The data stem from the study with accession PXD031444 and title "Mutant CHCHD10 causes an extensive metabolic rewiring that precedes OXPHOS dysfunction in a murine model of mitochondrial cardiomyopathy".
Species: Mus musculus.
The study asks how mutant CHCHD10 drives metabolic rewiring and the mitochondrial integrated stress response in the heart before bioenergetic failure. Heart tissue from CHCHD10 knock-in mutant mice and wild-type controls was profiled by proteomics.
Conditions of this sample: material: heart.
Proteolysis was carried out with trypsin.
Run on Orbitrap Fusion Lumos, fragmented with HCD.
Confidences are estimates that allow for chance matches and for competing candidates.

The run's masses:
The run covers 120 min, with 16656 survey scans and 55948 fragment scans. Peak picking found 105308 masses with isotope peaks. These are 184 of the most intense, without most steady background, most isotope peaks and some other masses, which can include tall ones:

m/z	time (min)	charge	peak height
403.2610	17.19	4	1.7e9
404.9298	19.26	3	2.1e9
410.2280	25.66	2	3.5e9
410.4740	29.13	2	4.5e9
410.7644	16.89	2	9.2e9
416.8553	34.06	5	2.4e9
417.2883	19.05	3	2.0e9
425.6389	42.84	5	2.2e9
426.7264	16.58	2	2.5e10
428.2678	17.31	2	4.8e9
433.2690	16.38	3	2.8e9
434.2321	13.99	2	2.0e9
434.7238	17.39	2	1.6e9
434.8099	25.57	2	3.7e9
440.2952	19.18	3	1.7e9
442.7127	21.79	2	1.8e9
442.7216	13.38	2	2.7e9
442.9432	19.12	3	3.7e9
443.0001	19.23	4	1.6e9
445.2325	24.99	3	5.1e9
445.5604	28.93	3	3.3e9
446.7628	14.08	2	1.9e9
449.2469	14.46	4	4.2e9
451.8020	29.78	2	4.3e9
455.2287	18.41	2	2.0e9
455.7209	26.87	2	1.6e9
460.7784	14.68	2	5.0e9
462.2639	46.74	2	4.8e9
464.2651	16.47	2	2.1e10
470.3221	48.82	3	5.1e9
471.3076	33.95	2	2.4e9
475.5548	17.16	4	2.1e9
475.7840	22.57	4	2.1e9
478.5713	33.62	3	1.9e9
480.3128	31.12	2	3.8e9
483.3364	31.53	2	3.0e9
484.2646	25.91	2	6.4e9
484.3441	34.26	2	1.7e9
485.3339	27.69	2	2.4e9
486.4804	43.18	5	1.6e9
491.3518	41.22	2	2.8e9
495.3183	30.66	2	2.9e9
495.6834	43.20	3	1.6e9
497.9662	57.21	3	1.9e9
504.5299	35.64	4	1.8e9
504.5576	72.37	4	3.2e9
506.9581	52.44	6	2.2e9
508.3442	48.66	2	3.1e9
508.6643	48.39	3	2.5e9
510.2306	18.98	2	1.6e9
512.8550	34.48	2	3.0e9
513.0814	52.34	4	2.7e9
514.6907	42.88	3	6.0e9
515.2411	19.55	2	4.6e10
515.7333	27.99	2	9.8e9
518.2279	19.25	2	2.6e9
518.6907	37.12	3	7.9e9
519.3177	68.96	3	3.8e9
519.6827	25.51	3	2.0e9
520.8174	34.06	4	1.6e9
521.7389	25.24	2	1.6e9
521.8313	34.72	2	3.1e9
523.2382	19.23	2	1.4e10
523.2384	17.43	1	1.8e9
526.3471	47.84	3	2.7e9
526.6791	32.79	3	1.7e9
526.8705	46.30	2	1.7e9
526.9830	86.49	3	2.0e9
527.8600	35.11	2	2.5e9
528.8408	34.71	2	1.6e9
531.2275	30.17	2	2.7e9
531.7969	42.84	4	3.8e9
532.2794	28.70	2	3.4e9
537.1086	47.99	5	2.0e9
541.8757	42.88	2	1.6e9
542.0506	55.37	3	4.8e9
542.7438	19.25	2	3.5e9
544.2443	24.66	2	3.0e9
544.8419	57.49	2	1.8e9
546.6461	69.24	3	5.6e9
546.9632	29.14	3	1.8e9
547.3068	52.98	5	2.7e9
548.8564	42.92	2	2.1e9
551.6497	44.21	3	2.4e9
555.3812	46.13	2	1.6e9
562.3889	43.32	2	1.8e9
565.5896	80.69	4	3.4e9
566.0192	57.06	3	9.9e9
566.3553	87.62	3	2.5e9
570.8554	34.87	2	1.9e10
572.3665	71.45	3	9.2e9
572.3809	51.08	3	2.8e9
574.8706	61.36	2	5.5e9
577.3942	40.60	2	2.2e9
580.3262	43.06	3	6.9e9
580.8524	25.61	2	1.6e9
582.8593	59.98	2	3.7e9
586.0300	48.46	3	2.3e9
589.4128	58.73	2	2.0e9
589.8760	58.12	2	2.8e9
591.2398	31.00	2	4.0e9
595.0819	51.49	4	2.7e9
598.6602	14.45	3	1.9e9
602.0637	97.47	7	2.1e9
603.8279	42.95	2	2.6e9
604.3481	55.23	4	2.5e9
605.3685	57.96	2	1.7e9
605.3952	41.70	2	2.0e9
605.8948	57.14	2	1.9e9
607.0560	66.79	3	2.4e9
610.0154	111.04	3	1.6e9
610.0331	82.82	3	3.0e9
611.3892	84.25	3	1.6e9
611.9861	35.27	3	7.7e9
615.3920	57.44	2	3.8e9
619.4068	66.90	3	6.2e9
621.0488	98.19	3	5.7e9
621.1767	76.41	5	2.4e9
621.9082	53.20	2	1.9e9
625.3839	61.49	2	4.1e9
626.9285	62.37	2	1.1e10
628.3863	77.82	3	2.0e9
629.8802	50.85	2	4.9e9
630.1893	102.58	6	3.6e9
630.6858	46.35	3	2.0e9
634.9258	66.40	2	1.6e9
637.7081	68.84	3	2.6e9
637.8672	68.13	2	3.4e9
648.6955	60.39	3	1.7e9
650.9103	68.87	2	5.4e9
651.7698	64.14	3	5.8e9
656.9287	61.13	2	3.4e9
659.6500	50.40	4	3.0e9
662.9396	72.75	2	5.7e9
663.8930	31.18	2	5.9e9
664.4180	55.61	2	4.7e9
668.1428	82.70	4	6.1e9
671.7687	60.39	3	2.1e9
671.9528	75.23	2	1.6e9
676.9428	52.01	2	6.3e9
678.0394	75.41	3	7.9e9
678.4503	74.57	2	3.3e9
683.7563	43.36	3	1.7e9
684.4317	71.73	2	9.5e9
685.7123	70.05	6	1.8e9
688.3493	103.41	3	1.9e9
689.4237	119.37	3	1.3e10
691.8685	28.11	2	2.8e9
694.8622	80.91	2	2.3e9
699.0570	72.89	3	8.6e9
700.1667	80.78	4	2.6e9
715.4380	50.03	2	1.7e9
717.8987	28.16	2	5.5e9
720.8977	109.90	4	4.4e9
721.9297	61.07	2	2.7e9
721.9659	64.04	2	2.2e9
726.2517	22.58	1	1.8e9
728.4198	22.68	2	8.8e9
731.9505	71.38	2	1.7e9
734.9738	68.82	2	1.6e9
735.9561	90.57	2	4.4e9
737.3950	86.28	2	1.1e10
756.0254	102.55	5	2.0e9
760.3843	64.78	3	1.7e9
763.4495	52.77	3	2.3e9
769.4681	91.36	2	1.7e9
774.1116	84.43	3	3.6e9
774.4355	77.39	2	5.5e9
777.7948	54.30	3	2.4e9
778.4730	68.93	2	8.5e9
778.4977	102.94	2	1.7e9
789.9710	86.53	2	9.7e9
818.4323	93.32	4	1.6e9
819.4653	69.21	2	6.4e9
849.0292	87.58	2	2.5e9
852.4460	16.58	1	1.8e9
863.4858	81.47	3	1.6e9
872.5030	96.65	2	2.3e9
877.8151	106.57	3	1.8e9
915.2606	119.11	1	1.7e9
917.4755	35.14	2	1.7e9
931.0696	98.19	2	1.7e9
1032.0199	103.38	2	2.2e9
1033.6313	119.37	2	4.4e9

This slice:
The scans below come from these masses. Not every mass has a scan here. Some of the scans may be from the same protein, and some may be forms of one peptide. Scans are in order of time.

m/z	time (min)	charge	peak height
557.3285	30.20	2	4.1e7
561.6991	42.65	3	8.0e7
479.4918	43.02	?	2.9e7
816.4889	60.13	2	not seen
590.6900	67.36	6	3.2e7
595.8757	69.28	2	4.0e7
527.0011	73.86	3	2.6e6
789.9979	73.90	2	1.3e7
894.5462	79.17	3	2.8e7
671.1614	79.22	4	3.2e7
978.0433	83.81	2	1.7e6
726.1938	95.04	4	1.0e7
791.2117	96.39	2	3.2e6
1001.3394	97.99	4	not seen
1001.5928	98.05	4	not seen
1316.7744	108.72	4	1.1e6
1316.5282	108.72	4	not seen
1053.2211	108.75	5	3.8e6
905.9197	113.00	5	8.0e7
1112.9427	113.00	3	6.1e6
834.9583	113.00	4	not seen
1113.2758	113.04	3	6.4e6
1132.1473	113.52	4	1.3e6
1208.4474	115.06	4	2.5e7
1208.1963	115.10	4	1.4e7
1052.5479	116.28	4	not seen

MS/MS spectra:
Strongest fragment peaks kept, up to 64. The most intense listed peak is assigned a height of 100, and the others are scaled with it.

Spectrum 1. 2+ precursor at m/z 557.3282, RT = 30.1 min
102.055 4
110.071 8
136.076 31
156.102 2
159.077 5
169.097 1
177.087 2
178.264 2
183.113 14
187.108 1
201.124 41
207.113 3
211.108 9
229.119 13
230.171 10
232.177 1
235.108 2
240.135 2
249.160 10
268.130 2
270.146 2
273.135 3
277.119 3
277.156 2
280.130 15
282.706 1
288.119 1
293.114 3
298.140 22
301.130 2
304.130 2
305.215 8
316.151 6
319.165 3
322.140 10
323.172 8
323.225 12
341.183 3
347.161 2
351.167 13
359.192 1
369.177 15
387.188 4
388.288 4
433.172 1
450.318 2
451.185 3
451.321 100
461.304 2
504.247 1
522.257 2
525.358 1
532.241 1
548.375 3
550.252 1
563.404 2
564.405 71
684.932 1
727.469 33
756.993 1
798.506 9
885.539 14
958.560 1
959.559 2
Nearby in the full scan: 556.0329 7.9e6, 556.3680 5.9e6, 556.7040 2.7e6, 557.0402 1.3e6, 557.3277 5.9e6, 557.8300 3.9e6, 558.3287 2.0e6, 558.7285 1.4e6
Top hit: EVSAYIK(tmtpro)
Estimated confidence: 0.98
Other candidates: none found
Ion assignments:
a1+: 102.06
immonium Y: 136.08
internal SA: 159.08
internal VS-H2O: 169.10
internal VS: 187.11
a2+: 201.12
internal AY-CO: 207.11
b2-H2O+: 211.11
b2+: 229.12
internal AY: 235.11
internal YI-CO: 249.16
internal YI: 277.16
b3-H2O+: 298.14
internal SAY-H2O: 304.13
tag ion: 305.22
b3+: 316.15
internal SAY: 322.14
a4+: 359.19
b4-H2O+: 369.18
b4+: 387.19
y1+: 451.32
a5+: 522.26
b5-H2O+: 532.24
b5+: 550.25
y2+: 564.41
y3+: 727.47
y4+: 798.51
y5+: 885.54

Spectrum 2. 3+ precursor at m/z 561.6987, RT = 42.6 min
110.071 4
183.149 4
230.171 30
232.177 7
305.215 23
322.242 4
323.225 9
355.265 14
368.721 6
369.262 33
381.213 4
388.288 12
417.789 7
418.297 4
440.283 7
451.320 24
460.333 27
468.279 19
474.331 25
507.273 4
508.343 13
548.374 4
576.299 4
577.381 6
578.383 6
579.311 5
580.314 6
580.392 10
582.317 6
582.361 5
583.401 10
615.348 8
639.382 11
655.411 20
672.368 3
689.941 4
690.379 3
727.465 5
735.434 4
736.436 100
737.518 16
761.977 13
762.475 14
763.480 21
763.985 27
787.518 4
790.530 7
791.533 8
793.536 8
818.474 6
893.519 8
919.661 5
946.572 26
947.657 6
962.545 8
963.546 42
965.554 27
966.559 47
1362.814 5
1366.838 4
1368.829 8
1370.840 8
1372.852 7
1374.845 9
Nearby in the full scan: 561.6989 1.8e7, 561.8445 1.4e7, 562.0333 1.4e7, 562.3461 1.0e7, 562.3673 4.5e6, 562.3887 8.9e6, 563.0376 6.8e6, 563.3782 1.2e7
Top hit: (tmtpro)-K(tmtpro)PIPGMK(tmtpro)
Estimated confidence: 0.99
Other candidates: none found
Ion assignments:
tag ion: 305.22
y4++: 368.72
b1++: 369.26
b2++: 417.79
y1+: 451.32
b3++: 474.33
y2+: 582.36
y3+: 639.38
y4+: 736.44
b1+: 737.52
a3+: 919.66
y6+: 946.57
b3+: 947.66

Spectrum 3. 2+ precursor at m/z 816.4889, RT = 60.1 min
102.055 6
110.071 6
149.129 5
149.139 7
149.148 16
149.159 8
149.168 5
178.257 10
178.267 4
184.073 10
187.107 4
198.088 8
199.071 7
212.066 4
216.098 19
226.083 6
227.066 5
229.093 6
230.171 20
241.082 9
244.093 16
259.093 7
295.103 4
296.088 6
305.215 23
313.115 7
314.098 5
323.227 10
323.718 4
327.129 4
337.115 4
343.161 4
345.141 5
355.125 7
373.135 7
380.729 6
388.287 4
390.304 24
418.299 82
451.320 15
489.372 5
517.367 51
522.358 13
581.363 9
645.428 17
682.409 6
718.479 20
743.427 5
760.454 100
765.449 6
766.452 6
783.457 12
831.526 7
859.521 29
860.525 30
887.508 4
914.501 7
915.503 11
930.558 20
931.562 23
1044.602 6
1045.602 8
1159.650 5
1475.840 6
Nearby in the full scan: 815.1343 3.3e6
Top hit: (tmtpro)-LYTTMPVAK(tmtpro)
Estimated confidence: 0.99
Other candidates: none found
Ion assignments:
tag ion: 305.22
a1+: 390.30
b1+: 418.30
y1+: 451.32
y2+: 522.36
b2+: 581.36
b3+: 682.41
y4+: 718.48
b4-H2O+: 765.45
b4+: 783.46
b5+: 914.50

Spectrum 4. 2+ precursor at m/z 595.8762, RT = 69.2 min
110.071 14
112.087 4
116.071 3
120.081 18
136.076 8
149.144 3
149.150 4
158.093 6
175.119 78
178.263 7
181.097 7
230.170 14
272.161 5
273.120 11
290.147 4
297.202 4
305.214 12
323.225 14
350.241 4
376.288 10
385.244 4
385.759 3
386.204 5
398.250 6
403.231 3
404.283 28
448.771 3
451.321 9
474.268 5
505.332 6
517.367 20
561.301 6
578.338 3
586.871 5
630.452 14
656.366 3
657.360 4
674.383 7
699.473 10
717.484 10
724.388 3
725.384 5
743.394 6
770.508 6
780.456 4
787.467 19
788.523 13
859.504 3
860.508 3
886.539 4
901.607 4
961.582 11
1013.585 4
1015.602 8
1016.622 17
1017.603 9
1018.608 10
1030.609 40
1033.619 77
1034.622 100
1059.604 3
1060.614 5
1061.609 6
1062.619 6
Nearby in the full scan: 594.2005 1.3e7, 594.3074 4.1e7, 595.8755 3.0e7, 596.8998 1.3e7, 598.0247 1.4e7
Top hit: (tmtpro)-VLLSALDR
Estimated confidence: 0.99
Other candidates: none found
Ion assignments:
immonium R-NH3: 112.09
y1-NH3+: 158.09
y1+: 175.12
internal LSA: 272.16
y2-NH3+: 273.12
y2+: 290.15
tag ion: 305.21
a1+: 376.29
internal LLSA: 385.24
y3-NH3+: 386.20
y3+: 403.23
b1+: 404.28
y4+: 474.27
b2+: 517.37
y5+: 561.30
p-H2O++: 586.87
b3+: 630.45
y6-NH3+: 657.36
y6+: 674.38
b4-H2O+: 699.47
b4+: 717.48
b5-H2O+: 770.51
y7+: 787.47
b5+: 788.52
b6+: 901.61

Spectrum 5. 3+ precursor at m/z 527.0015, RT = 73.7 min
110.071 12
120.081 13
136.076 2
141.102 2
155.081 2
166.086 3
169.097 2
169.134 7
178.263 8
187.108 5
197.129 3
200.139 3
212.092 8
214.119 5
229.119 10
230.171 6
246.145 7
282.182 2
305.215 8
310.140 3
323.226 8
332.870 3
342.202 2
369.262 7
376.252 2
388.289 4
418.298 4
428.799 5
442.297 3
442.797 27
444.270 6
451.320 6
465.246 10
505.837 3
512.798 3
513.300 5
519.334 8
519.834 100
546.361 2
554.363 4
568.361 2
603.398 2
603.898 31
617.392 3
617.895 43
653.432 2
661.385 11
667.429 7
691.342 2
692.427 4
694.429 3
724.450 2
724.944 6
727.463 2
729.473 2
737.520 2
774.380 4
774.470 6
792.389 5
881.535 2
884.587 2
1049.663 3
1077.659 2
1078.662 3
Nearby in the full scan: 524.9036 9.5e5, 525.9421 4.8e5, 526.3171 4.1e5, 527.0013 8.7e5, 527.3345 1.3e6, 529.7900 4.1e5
Top hit: (tmtpro)-K(tmtpro)FPGPVVNL
Estimated confidence: 0.99
Other candidates: none found
Ion assignments:
immonium F: 120.08
internal PG: 155.08
internal PV-CO: 169.13
internal PV: 197.13
internal VN: 214.12
y2-NH3+: 229.12
y2+: 246.15
tag ion: 305.22
b1++: 369.26
b2++: 442.80
b4++: 519.83
b5++: 568.36
b6++: 617.90
b7++: 667.43
b8++: 724.45
b1+: 737.52
b2+: 884.59

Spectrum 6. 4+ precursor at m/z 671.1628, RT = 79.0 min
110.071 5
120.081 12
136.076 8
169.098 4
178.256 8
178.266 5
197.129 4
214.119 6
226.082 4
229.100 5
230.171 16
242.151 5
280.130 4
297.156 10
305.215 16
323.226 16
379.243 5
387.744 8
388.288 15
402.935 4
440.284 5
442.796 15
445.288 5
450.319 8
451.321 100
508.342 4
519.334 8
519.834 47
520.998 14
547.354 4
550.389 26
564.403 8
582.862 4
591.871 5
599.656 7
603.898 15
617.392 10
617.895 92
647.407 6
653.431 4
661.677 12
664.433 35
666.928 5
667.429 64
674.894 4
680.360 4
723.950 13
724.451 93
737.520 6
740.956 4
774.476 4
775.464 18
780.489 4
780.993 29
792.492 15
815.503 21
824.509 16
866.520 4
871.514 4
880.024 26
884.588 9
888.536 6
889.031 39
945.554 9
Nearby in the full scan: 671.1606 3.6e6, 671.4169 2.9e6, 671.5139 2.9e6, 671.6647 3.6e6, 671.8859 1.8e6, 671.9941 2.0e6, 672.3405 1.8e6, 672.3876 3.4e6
Against scan 5, the neutral mass is about 1102.64 Da heavier. The peaks in common include that scan's b1+, b2+, b2++, b4++, b6++, b7++ and b8++.
Top hit: (tmtpro)-K(tmtpro)FPGPVVNLSEIQNVK(tmtpro)
Estimated confidence: 0.99
Other candidates: none found
Ion assignments:
immonium F: 120.08
internal PV: 197.13
internal VN: 214.12
internal IQ: 242.15
tag ion: 305.22
b2++: 442.80
y1+: 451.32
b4++: 519.83
y2+: 550.39
b6++: 617.90
y3-NH3+: 647.41
y3+: 664.43
b7++: 667.43
y9++: 674.89
b8++: 724.45
b1+: 737.52
y4-H2O+: 774.48
y4-NH3+: 775.46
b9++: 780.99
y4+: 792.49
b10-H2O++: 815.50
b10++: 824.51
b11-H2O++: 880.02
b2+: 884.59
b11++: 889.03

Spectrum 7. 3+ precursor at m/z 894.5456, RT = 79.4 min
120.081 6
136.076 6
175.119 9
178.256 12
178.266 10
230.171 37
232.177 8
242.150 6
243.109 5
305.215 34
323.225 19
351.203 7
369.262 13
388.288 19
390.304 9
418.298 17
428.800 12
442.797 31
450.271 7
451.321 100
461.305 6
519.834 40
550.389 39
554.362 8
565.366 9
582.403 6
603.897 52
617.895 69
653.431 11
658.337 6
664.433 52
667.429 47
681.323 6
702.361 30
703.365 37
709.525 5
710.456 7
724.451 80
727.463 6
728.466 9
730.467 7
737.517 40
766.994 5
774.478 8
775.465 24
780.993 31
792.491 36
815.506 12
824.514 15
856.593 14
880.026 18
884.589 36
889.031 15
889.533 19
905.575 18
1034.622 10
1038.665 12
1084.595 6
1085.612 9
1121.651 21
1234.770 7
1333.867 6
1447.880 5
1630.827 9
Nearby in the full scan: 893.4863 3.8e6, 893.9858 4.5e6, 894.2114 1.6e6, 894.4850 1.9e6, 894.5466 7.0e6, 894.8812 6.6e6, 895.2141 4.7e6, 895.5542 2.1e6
Same neutral mass as scan 6, in a different charge state and at about the same time. Shared peaks include scan 6's b8++, b9++, b10++, b11++, y1+, y2+, y3+ and y4+.
Top hit: (tmtpro)-K(tmtpro)FPGPVVNLSEIQNVK(tmtpro)
Estimated confidence: 0.99
Other candidates: none found
Ion assignments:
immonium F: 120.08
internal IQ: 242.15
internal QN: 243.11
tag ion: 305.22
internal PGPV: 351.20
b1++: 369.26
b2++: 442.80
internal PGPVV: 450.27
y1+: 451.32
b4++: 519.83
y2+: 550.39
b6++: 617.90
y3+: 664.43
b7++: 667.43
a1+: 709.53
b8++: 724.45
b1+: 737.52
y4-H2O+: 774.48
y4-NH3+: 775.47
b9++: 780.99
y4+: 792.49
b10-H2O++: 815.51
b10++: 824.51
a2+: 856.59
b11-H2O++: 880.03
b2+: 884.59
b11++: 889.03
b11++ iso1: 889.53
y5+: 905.58
y6+: 1034.62
b4+: 1038.67
y7+: 1121.65

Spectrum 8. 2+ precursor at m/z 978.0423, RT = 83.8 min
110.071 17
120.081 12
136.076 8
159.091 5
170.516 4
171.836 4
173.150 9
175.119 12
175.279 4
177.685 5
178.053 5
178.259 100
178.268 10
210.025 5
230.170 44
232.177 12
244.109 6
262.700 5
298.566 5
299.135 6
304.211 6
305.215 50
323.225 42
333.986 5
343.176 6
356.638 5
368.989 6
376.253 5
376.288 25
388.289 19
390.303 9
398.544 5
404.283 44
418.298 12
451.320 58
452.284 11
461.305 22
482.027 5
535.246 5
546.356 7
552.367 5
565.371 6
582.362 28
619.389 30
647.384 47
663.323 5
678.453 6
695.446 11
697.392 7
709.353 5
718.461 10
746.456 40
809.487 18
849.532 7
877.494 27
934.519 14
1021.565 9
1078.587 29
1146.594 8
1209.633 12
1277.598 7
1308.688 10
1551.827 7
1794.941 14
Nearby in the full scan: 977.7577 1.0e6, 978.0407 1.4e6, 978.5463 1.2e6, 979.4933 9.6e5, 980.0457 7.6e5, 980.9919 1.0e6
Top hit: (tmtpro)-VGWVMGPDNIMK(tmtpro)
Estimated confidence: 0.99
Other candidates: none found
Ion assignments:
immonium W: 159.09
internal GW: 244.11
tag ion: 305.22
internal GWV: 343.18
a1+: 376.29
b1+: 404.28
y1+: 451.32
b2+: 461.31
y2+: 582.36
a3+: 619.39
b3+: 647.38
y3+: 695.45
a4+: 718.46
b4+: 746.46
y4+: 809.49
b5+: 877.49
b6+: 934.52
y6+: 1021.57
y7+: 1078.59
b8+: 1146.59
y8+: 1209.63
y9+: 1308.69

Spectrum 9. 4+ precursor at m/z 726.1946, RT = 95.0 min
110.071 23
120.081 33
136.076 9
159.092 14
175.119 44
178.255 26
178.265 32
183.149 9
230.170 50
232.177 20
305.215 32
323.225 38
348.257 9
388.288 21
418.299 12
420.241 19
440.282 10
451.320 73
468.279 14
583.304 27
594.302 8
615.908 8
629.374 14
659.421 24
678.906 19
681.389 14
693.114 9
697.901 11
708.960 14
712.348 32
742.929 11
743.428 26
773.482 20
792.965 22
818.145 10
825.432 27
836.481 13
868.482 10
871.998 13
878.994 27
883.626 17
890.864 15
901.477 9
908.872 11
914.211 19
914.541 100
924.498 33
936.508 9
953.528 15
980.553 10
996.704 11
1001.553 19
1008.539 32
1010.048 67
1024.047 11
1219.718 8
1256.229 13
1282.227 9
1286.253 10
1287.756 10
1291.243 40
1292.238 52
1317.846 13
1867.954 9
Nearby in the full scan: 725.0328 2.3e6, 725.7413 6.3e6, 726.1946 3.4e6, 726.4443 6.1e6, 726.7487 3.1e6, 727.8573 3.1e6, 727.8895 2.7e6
Top hit: (tmtpro)-YDEIVK(tmtpro)EVSAYIK(tmtpro)K(tmtpro)
Estimated confidence: 0.99
Other candidates: none found
Ion assignments:
immonium Y: 136.08
tag ion: 305.22
a1+: 440.28
y1+: 451.32
b1+: 468.28
b2+: 583.30
y5++: 615.91
y6++: 659.42
b6++: 678.91
y10+++: 693.11
y7++: 708.96
b3+: 712.35
b7++: 743.43
y8++: 773.48
b8++: 792.97
b4+: 825.43
b9++: 836.48
b10++: 872.00
y2+: 883.63
b5+: 924.50
b11++: 953.53
y3+: 996.70
b12-NH3++: 1001.55
y6+: 1317.85

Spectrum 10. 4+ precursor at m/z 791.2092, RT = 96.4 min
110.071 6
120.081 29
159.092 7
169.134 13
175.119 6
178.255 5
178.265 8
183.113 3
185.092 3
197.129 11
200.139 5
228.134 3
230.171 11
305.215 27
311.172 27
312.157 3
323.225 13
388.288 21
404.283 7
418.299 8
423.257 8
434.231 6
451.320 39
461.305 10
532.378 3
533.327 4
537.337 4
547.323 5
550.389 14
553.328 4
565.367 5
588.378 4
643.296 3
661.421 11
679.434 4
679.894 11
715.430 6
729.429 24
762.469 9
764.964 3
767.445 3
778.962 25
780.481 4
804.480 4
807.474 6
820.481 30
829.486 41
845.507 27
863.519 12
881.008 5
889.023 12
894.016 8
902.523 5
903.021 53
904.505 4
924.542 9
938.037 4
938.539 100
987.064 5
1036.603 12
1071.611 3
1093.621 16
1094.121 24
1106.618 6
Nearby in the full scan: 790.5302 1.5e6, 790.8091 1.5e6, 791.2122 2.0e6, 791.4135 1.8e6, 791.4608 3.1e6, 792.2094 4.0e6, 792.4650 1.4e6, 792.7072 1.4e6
Top hit: no confident match

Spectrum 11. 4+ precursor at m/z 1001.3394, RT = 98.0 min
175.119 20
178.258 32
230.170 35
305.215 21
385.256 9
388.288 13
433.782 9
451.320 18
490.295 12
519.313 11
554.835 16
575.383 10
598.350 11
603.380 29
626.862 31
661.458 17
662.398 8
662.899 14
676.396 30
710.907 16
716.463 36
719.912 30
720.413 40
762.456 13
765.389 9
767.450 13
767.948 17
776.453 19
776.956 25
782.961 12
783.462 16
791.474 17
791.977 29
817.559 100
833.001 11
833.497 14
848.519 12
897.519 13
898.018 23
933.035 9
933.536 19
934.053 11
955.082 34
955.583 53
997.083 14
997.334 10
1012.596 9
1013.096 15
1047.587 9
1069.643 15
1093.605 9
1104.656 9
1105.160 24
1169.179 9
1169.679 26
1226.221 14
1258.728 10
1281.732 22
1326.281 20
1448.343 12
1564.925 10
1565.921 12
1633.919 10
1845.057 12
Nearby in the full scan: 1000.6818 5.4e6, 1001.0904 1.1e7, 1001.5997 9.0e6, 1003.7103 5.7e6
Top hit: (tmtpro)-K(tmtpro)EGNASGVSLLEALDTILPPTRPTDK(tmtpro)PLR picked at isotope +1
Estimated confidence: 0.99
Other candidates: none found
Ion assignments:
y1+: 175.12
tag ion: 305.22
y3+: 385.26
b2++: 433.78
b4++: 519.31
b5++: 554.84
b6++: 598.35
y13+++: 603.38
b7++: 626.86
b8++: 676.40
b9-H2O++: 710.91
b9++: 719.91
b9++ iso1: 720.41
b10-H2O++: 767.45
b10-NH3++: 767.95
b10++: 776.45
b10++ iso1: 776.96
y11-NH3++: 782.96
y11-NH3++ iso1: 783.46
y11++: 791.47
y11++ iso1: 791.98
y4+: 817.56
b11++: 833.00
b11++ iso1: 833.50
b12++: 897.52
b12++ iso1: 898.02
b13++: 933.04
b13++ iso1: 933.54
y14++: 955.08
y14++ iso1: 955.58
y15++: 1012.60
y15++ iso1: 1013.10
y17++: 1104.66
y17++ iso1: 1105.16
y18++: 1169.18
y18++ iso1: 1169.68
y11-NH3+: 1564.93
y11-NH3+ iso1: 1565.92

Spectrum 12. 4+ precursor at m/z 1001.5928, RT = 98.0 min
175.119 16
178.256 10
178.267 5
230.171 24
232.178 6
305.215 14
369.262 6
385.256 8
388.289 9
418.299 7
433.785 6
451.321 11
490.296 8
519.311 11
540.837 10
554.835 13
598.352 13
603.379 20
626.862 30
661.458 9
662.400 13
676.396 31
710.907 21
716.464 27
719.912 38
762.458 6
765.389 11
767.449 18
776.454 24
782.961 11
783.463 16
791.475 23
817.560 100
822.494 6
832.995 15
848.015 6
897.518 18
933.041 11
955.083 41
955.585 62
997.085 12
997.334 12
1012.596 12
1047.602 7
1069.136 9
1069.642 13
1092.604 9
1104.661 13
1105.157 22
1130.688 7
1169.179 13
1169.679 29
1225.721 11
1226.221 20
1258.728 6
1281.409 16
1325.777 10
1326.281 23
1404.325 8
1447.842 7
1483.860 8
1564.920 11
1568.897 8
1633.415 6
Top hit: (tmtpro)-K(tmtpro)EGNASGVSLLEALDTILPPTRPTDK(tmtpro)PLR picked at isotope +2
Estimated confidence: 0.99
Other candidates: none found
Ion assignments:
y1+: 175.12
tag ion: 305.22
b1++: 369.26
y3+: 385.26
b2++: 433.79
b4++: 519.31
b5++: 554.84
b6++: 598.35
y13+++: 603.38
b7++: 626.86
b8++: 676.40
b9-H2O++: 710.91
b9++: 719.91
b10-H2O++: 767.45
b10++: 776.45
y11-NH3++: 782.96
y11-NH3++ iso1: 783.46
y11++: 791.48
y4+: 817.56
b11++: 833.00
y12++: 848.02
b12++: 897.52
b13++: 933.04
y14++: 955.08
y14++ iso1: 955.59
y15++: 1012.60
y16++: 1069.14
y16++ iso1: 1069.64
y17++: 1104.66
y17++ iso1: 1105.16
y7+: 1130.69
y18++: 1169.18
y18++ iso1: 1169.68
y19++: 1225.72
y19++ iso1: 1226.22
y21++: 1325.78
y21++ iso1: 1326.28
y11-NH3+: 1564.92

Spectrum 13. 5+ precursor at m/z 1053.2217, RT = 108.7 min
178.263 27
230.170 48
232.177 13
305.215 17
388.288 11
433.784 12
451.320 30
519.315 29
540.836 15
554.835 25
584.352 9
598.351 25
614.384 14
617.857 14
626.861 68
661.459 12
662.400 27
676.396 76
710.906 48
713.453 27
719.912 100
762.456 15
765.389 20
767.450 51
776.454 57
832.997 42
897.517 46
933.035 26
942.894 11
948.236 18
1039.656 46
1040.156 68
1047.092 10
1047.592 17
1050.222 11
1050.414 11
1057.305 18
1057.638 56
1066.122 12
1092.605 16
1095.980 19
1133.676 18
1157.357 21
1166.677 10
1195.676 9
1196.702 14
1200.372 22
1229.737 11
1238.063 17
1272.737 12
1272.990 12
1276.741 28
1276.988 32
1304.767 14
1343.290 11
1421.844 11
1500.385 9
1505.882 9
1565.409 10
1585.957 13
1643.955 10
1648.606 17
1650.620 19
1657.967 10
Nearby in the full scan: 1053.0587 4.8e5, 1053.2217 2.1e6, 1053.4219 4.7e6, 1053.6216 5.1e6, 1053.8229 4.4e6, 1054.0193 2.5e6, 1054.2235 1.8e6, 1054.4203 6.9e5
Top hit: (tmtpro)-K(tmtpro)EGNASGVSLLEALDTILPPTRPTDK(tmtpro)PLRLPLQDVYK(tmtpro)
Estimated confidence: 0.99
Other candidates: none found
Ion assignments:
tag ion: 305.22
b2++: 433.78
y1+: 451.32
b4++: 519.32
b5++: 554.84
b6++: 598.35
y2+: 614.38
b7-H2O++: 617.86
b7++: 626.86
b8++: 676.40
b9-H2O++: 710.91
y3+: 713.45
b9++: 719.91
b10-H2O++: 767.45
b10++: 776.45
b11++: 833.00
b12++: 897.52
b13++: 933.04
y19+++: 948.24
y12++: 1039.66
y12++ iso1: 1040.16
b15++: 1047.09
b15++ iso1: 1047.59
y22+++: 1057.31
y22+++ iso1: 1057.64
y7+: 1166.68
y19++: 1421.84

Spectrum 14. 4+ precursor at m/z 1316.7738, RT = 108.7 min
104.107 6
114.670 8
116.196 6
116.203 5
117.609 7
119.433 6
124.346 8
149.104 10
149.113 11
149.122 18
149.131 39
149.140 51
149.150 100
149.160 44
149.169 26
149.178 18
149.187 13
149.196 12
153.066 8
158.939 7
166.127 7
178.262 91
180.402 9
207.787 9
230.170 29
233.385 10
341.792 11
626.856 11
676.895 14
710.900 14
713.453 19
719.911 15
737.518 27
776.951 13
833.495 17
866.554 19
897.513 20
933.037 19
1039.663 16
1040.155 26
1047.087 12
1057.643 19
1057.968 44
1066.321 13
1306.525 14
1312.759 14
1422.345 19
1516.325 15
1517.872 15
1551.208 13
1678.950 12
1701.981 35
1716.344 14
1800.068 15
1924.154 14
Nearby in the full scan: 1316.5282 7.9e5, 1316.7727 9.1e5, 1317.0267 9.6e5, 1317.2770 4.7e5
Top hit: (tmtpro)-K(tmtpro)EGNASGVSLLEALDTILPPTRPTDK(tmtpro)PLRLPLQDVYK(tmtpro) picked at isotope +2
Estimated confidence: 0.80
Other candidates: (tmtpro)-K(tmtpro)EGNASGVSLLEALDTILPPTRPTDK(tmtpro)PLRLPLQ(deam)DVYK(tmtpro) picked at isotope +1 (0.10)
The extra dalton could be deamidation or an isotope peak.
Ion assignments for the first candidate:
b7++: 626.86
b9-H2O++: 710.90
y3+: 713.45
b9++: 719.91
b1+: 737.52
b2+: 866.55
b12++: 897.51
b13++: 933.04
y12++: 1039.66
b15++: 1047.09
b26-H2O++: 1800.07

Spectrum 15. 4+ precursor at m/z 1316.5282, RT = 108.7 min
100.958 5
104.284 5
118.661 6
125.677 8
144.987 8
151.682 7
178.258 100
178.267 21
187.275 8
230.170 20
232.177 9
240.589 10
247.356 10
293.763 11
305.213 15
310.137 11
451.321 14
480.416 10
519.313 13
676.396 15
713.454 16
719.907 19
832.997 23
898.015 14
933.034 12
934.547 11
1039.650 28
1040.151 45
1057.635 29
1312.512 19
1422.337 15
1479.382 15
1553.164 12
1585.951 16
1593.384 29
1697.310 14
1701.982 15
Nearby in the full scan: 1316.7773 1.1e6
Top hit: (tmtpro)-K(tmtpro)EGNASGVSLLEALDTILPPTR(cit)PTDK(tmtpro)PLRLPLQDVYK(tmtpro)
Estimated confidence: 0.30
Other candidates: none found
Ion assignments:
tag ion: 305.21
y1+: 451.32
b4++: 519.31
b8++: 676.40
y3+: 713.45
b9++: 719.91
b11++: 833.00
b13++: 933.03
y12++: 1039.65
y12++ iso1: 1040.15
y22+++: 1057.64
y19++: 1422.34
y22++: 1585.95
b25++: 1593.38

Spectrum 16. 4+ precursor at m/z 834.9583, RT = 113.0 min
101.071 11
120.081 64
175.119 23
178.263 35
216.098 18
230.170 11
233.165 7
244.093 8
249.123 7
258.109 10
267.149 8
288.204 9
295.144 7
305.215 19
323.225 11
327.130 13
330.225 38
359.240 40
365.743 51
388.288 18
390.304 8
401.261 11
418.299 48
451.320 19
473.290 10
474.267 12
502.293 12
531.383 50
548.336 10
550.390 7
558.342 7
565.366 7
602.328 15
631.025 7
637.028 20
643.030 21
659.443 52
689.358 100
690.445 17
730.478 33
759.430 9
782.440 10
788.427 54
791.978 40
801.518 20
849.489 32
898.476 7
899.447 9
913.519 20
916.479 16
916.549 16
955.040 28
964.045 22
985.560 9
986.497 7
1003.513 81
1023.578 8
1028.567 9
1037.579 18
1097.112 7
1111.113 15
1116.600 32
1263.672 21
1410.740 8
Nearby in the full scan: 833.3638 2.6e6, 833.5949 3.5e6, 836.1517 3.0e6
Top hit: (tmtpro)-LLQAADSFK(tmtpro)DQTFFLSQVSQDALR
Estimated confidence: 0.99
Other candidates: none found
Ion assignments:
immonium Q: 101.07
immonium F: 120.08
y1+: 175.12
internal SQ: 216.10
internal DQ: 244.09
internal TF: 249.12
internal AAD: 258.11
internal FF-CO: 267.15
y2+: 288.20
internal FF: 295.14
tag ion: 305.22
y3+: 359.24
a1+: 390.30
b1+: 418.30
y4+: 474.27
b2+: 531.38
internal K(tmtpro)D: 548.34
y5+: 602.33
b3+: 659.44
y6+: 689.36
b4+: 730.48
internal DSFK(tmtpro): 782.44
y7+: 788.43
b9++: 791.98
b5+: 801.52
b10++: 849.49
y8-H2O+: 898.48
b11++: 913.52
y8+: 916.48
b6+: 916.55
b12-H2O++: 955.04
b12++: 964.05
b7-H2O+: 985.56
y9-NH3+: 986.50
y9+: 1003.51
b13-H2O++: 1028.57
b13++: 1037.58
b14++: 1111.11
y10+: 1116.60
y11+: 1263.67
y12+: 1410.74

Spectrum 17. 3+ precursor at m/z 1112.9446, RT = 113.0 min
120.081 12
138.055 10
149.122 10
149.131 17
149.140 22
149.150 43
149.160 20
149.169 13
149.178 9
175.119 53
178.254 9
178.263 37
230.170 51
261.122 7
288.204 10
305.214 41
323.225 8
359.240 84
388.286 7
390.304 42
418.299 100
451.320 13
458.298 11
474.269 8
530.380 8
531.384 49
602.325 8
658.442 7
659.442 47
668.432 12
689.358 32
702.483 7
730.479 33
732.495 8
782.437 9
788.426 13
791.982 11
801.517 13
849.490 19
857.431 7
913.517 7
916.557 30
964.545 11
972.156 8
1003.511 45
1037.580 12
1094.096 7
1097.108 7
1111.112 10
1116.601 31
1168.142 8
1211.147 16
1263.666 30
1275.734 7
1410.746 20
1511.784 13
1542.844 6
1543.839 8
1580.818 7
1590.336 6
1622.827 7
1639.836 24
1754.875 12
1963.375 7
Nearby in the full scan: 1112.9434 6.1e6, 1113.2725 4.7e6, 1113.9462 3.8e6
The same neutral mass as scan 16, in a different charge state and at about the same time. Recurring here: that scan's y4+, y5+, y6+, y7+, y9+, y10+, y11+ and y12+.
Top hit: (tmtpro)-LLQAADSFK(tmtpro)DQTFFLSQVSQDALR
Estimated confidence: 0.99
Other candidates: none found
Ion assignments:
immonium F: 120.08
y1+: 175.12
y2+: 288.20
tag ion: 305.21
y3+: 359.24
a1+: 390.30
b1+: 418.30
y4+: 474.27
b2+: 531.38
y5+: 602.33
b3+: 659.44
y6+: 689.36
a4+: 702.48
b4+: 730.48
internal DSFK(tmtpro): 782.44
y7+: 788.43
b9++: 791.98
b5+: 801.52
b10++: 849.49
b11++: 913.52
y9+: 1003.51
b13++: 1037.58
y16++: 1094.10
b14++: 1111.11
y10+: 1116.60
y11+: 1263.67
y12+: 1410.75
y13+: 1511.78
y14-NH3+: 1622.83
y14+: 1639.84
y15+: 1754.88

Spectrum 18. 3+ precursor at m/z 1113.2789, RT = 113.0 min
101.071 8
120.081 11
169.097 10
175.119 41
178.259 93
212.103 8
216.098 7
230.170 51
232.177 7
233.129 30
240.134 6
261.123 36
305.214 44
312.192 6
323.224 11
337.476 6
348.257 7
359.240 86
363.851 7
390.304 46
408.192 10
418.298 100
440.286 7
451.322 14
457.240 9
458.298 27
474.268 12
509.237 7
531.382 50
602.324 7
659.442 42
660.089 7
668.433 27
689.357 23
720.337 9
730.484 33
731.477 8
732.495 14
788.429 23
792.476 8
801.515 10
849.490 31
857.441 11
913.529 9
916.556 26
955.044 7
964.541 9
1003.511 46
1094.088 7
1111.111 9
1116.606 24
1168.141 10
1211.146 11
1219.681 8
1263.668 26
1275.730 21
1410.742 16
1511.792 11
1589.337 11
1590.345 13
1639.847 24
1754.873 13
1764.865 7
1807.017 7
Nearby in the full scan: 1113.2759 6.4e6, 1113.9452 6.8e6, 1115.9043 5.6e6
Top hit: (tmtpro)-LLQAADSFK(tmtpro)DQTFFLSQVSQDALR picked at isotope +1
Estimated confidence: 0.99
Other candidates: none found
Ion assignments:
immonium Q: 101.07
immonium F: 120.08
y1+: 175.12
internal SQ: 216.10
tag ion: 305.21
y3+: 359.24
a1+: 390.30
b1+: 418.30
y4-NH3+: 457.24
y4+: 474.27
b2+: 531.38
y5+: 602.32
b3+: 659.44
y6+: 689.36
b4+: 730.48
y7+: 788.43
b5+: 801.52
b10++: 849.49
b11++: 913.53
b12-H2O++: 955.04
y9+: 1003.51
y16++: 1094.09
b14++: 1111.11
y10+: 1116.61
y11+: 1263.67
y12+: 1410.74
y13+: 1511.79
y14+: 1639.85
y15+: 1754.87

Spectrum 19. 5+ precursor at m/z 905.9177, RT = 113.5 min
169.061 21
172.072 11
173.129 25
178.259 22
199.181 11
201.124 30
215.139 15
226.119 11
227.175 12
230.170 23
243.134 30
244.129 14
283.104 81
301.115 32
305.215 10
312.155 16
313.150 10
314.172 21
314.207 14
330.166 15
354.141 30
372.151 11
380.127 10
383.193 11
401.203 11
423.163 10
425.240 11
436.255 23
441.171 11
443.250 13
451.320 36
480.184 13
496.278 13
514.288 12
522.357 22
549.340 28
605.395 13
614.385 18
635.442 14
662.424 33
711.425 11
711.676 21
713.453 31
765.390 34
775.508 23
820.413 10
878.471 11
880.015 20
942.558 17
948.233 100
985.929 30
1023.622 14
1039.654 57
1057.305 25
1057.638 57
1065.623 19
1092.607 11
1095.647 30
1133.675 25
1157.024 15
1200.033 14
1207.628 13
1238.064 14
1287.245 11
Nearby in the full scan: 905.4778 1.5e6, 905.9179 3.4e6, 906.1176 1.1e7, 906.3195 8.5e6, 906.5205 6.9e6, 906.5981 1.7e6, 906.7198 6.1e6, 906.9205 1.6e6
Against scan 13, this peptide measures about 736.52 Da lighter. Shared peaks include scan 13's y1+, y2+, y3+, y12++, y19+++ and y22+++.
Top hit: EGNASGVSLLEALDTILPPTRPTDK(tmtpro)PLRLPLQDVYK(tmtpro)
Estimated confidence: 0.90
Other candidates: none found
Ion assignments:
b2-H2O+: 169.06
internal GN: 172.07
internal SL-CO: 173.13
internal LL-CO: 199.18
internal SL: 201.12
internal TI: 215.14
internal SGV-H2O: 226.12
internal LL: 227.18
internal LE: 243.13
internal SGV: 244.13
b3-H2O+: 283.10
b3+: 301.12
tag ion: 305.22
internal LDT-H2O: 312.16
internal LEA: 314.17
internal SLL: 314.21
internal LDT: 330.17
b4-H2O+: 354.14
b4+: 372.15
internal ALDT: 401.20
b5-H2O+: 441.17
internal SLLE: 443.25
y1+: 451.32
y11+++: 549.34
y2+: 614.39
y3+: 713.45
y19+++: 948.23
y20+++: 985.93
y21+++: 1023.62
y12++: 1039.65
y22+++: 1057.31
y22+++ iso1: 1057.64
y23+++: 1095.65
y25+++: 1157.02
y26+++: 1200.03

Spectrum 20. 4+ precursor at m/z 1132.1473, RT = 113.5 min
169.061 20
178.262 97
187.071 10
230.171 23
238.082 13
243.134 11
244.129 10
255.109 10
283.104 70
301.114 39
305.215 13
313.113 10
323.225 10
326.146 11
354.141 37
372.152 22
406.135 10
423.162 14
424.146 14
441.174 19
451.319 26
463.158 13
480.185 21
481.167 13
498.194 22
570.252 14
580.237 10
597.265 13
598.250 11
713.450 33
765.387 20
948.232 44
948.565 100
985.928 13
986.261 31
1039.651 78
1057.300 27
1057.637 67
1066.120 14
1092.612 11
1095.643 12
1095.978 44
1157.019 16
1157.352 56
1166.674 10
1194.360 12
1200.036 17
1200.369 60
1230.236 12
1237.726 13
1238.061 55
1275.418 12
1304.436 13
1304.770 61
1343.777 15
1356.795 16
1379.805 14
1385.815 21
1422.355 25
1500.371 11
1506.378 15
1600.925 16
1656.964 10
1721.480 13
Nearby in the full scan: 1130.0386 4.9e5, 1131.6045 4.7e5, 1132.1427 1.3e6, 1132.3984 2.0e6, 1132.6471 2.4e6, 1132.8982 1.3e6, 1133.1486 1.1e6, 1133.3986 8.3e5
The same neutral mass as scan 19, at another charge and at about the same time. Recurring here: scan 19's y3+, y12++, y19+++, y20+++, y22+++, y23+++, y25+++ and y26+++.
Top hit: EGNASGVSLLEALDTILPPTRPTDK(tmtpro)PLRLPLQDVYK(tmtpro)
Estimated confidence: 0.90
Other candidates: none found
Ion assignments:
b2-H2O+: 169.06
b2+: 187.07
internal SGV: 244.13
b3-H2O+: 283.10
b3+: 301.11
tag ion: 305.22
b4-H2O+: 354.14
b4+: 372.15
b5-H2O+: 441.17
y1+: 451.32
b6-H2O+: 498.19
b7-H2O+: 597.27
b7-NH3+: 598.25
y3+: 713.45
y19+++: 948.23
y19+++ iso1: 948.57
y20+++: 985.93
y20+++ iso1: 986.26
y12++: 1039.65
y22+++: 1057.30
y22+++ iso1: 1057.64
y23+++: 1095.64
y23+++ iso1: 1095.98
y25+++: 1157.02
y25+++ iso1: 1157.35
y7+: 1166.67
y26+++: 1200.04
y26+++ iso1: 1200.37
y27+++: 1237.73
y28+++: 1275.42
y29+++: 1304.44

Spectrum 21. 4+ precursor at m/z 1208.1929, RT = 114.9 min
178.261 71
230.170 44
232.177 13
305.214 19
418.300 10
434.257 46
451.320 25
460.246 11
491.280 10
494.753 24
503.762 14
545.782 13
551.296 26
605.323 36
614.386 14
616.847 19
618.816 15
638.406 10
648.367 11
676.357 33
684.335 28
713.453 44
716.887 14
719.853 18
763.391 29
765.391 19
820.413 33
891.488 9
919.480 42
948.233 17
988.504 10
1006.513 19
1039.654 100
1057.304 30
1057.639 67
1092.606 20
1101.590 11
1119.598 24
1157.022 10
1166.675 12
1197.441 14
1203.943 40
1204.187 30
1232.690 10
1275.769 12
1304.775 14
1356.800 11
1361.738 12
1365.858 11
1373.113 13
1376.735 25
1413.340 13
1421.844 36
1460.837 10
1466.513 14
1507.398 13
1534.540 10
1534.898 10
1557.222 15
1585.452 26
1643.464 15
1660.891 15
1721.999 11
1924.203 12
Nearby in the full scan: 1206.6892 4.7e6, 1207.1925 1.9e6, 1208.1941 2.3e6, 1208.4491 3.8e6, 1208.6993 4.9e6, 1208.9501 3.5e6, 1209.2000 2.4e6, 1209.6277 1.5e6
Compared with scan 20, the neutral mass is about 304.18 Da heavier. The peaks in common include scan 20's y1+, y3+, y7+, y12++, y19+++, y22+++ and y25+++.
Top hit: (tmtpro)-EGNASGVSLLEALDTILPPTRPTDK(tmtpro)PLRLPLQDVYK(tmtpro)
Estimated confidence: 0.99
Other candidates: none found
Ion assignments:
tag ion: 305.21
b1+: 434.26
y1+: 451.32
b2+: 491.28
b3+: 605.32
y2+: 614.39
a4+: 648.37
b4+: 676.36
y3+: 713.45
b5+: 763.39
b6+: 820.41
a7+: 891.49
b7+: 919.48
y19+++: 948.23
b8-H2O+: 988.50
b8+: 1006.51
y12++: 1039.65
y22+++: 1057.30
y22+++ iso1: 1057.64
b9-H2O+: 1101.59
b9+: 1119.60
y25+++: 1157.02
y7+: 1166.68
p-NH3++++: 1203.94
p-NH3++++ iso1: 1204.19
b10+: 1232.69
b33+++: 1373.11
b24++: 1376.74
y19-NH3++: 1413.34
y19++: 1421.84
y22++: 1585.45

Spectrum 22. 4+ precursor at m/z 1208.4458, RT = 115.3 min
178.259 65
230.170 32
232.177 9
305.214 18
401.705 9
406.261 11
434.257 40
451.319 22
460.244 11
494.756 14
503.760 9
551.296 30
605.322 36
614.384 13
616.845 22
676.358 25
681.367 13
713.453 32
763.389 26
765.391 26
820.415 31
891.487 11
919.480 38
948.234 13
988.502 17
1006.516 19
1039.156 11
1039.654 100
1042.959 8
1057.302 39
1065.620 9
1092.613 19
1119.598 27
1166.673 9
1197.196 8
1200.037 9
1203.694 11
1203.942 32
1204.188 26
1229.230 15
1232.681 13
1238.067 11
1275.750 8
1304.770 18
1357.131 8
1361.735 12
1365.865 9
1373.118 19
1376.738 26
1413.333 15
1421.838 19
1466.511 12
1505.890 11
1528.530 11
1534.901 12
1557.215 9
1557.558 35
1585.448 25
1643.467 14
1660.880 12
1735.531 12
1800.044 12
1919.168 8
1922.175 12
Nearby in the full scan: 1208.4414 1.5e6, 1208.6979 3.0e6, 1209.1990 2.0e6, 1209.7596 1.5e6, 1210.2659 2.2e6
Top hit: (tmtpro)-EGNASGVSLLEALDTILPPTRPTDK(tmtpro)PLRLPLQDVYK(tmtpro) picked at isotope +1
Estimated confidence: 0.99
Other candidates: none found
Ion assignments:
tag ion: 305.21
a1+: 406.26
b1+: 434.26
y1+: 451.32
b3+: 605.32
y2+: 614.38
b4+: 676.36
y3+: 713.45
b5+: 763.39
b6+: 820.42
a7+: 891.49
b7+: 919.48
y19+++: 948.23
b8-H2O+: 988.50
b8+: 1006.52
y12++: 1039.65
y22+++: 1057.30
b9+: 1119.60
y7+: 1166.67
y26+++: 1200.04
p-H2O++++: 1203.69
p-NH3++++: 1203.94
p-NH3++++ iso1: 1204.19
b10+: 1232.68
b11+: 1361.74
b33+++: 1373.12
b24++: 1376.74
y19-NH3++: 1413.33
y19++: 1421.84
y22++: 1585.45
b14+: 1660.88

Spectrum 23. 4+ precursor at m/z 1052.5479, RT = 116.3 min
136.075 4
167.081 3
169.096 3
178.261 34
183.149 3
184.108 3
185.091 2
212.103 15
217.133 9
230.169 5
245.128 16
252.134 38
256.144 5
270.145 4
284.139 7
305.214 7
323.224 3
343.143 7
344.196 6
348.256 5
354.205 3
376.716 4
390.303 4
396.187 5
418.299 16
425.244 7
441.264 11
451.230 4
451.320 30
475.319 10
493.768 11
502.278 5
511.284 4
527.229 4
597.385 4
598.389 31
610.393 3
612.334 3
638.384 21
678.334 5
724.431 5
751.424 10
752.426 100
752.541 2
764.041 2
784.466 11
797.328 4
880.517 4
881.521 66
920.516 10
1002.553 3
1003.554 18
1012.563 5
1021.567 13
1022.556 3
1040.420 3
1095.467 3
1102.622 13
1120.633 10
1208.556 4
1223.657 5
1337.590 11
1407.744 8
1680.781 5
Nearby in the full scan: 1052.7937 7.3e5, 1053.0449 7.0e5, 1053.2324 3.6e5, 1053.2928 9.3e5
Top hit: (tmtpro)-IGYNPATVPFVPISGWHGDNMLEPSPNMPWFK(tmtpro)
Estimated confidence: 0.90
Other candidates: none found
Ion assignments:
immonium Y: 136.08
internal PS-H2O: 167.08
internal PA: 169.10
internal NP-CO: 184.11
internal PS: 185.09
internal NP: 212.10
internal PF-CO: 217.13
internal PF: 245.13
internal PAT-H2O: 252.13
internal PW-CO: 256.14
internal PAT: 270.15
internal PW: 284.14
tag ion: 305.21
internal PNM: 343.14
internal VPF: 344.20
a1+: 390.30
internal PSPN: 396.19
b1+: 418.30
y4++: 441.26
y1+: 451.32
b2+: 475.32
internal PSPNM: 527.23
y2+: 598.39
a3+: 610.39
y7++: 612.33
b3+: 638.38
internal PISGWH: 678.33
a4+: 724.43
b4+: 752.43
y3+: 784.47
y4+: 881.52
b6+: 920.52
b7-H2O+: 1003.55
y5+: 1012.56
b7+: 1021.57
b8-H2O+: 1102.62
b8+: 1120.63
y7+: 1223.66
y9+: 1407.74

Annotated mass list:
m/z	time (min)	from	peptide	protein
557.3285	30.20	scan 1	EVSAYIK(tmtpro)	Eef1a2
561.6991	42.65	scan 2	(tmtpro)-K(tmtpro)PIPGMK(tmtpro)	Smpx
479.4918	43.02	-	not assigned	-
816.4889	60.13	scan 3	(tmtpro)-LYTTMPVAK(tmtpro)	Eif3l
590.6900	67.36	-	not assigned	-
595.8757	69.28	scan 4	(tmtpro)-VLLSALDR	Mthfd1
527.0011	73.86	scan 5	(tmtpro)-K(tmtpro)FPGPVVNL	Smpx
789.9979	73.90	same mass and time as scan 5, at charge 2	(tmtpro)-K(tmtpro)FPGPVVNL	Smpx
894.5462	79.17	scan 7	(tmtpro)-K(tmtpro)FPGPVVNLSEIQNVK(tmtpro)	Smpx
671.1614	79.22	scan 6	(tmtpro)-K(tmtpro)FPGPVVNLSEIQNVK(tmtpro)	Smpx
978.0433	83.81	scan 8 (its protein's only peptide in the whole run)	(tmtpro)-VGWVMGPDNIMK(tmtpro)	Kyat1 (rests on one peptide)
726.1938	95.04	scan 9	(tmtpro)-YDEIVK(tmtpro)EVSAYIK(tmtpro)K(tmtpro)	Eef1a2
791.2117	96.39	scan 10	not assigned	-
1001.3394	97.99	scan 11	(tmtpro)-K(tmtpro)EGNASGVSLLEALDTILPPTRPTDK(tmtpro)PLR picked at isotope +1	Eef1a2
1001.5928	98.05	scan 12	(tmtpro)-K(tmtpro)EGNASGVSLLEALDTILPPTRPTDK(tmtpro)PLR picked at isotope +2	Eef1a2
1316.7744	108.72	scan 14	(tmtpro)-K(tmtpro)EGNASGVSLLEALDTILPPTRPTDK(tmtpro)PLRLPLQDVYK(tmtpro) picked at isotope +2 (uncertain)	Eef1a2
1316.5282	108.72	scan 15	(tmtpro)-K(tmtpro)EGNASGVSLLEALDTILPPTR(cit)PTDK(tmtpro)PLRLPLQDVYK(tmtpro) (only a guess)	Eef1a2, if the peptide is right
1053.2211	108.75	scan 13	(tmtpro)-K(tmtpro)EGNASGVSLLEALDTILPPTRPTDK(tmtpro)PLRLPLQDVYK(tmtpro)	Eef1a2
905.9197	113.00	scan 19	EGNASGVSLLEALDTILPPTRPTDK(tmtpro)PLRLPLQDVYK(tmtpro)	Eef1a2
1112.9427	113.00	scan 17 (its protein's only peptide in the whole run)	(tmtpro)-LLQAADSFK(tmtpro)DQTFFLSQVSQDALR	Trmu (rests on one peptide)
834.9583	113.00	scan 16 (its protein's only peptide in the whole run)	(tmtpro)-LLQAADSFK(tmtpro)DQTFFLSQVSQDALR	Trmu (rests on one peptide)
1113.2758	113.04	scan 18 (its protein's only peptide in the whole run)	(tmtpro)-LLQAADSFK(tmtpro)DQTFFLSQVSQDALR picked at isotope +1	Trmu (rests on one peptide)
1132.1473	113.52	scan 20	EGNASGVSLLEALDTILPPTRPTDK(tmtpro)PLRLPLQDVYK(tmtpro)	Eef1a2
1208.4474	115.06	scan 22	(tmtpro)-EGNASGVSLLEALDTILPPTRPTDK(tmtpro)PLRLPLQDVYK(tmtpro) picked at isotope +1	Eef1a2
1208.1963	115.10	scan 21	(tmtpro)-EGNASGVSLLEALDTILPPTRPTDK(tmtpro)PLRLPLQDVYK(tmtpro)	Eef1a2
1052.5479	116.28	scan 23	(tmtpro)-IGYNPATVPFVPISGWHGDNMLEPSPNMPWFK(tmtpro)	Eef1a2

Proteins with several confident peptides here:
- Scans 1, 9, 11, 12, 13, 14, 19, 20, 21, 22 and 23: 6 peptides of Elongation factor 1-alpha 2 (Eef1a2, P62631). These scans cover residues 167-212 and 219-255 of its 463 residues. Scan 15 may belong here too.
- Scans 2, 5, 6 and 7: 3 peptides of Small muscular protein (Smpx, Q9DC77). These scans cover residues 52-74 of its 85 residues.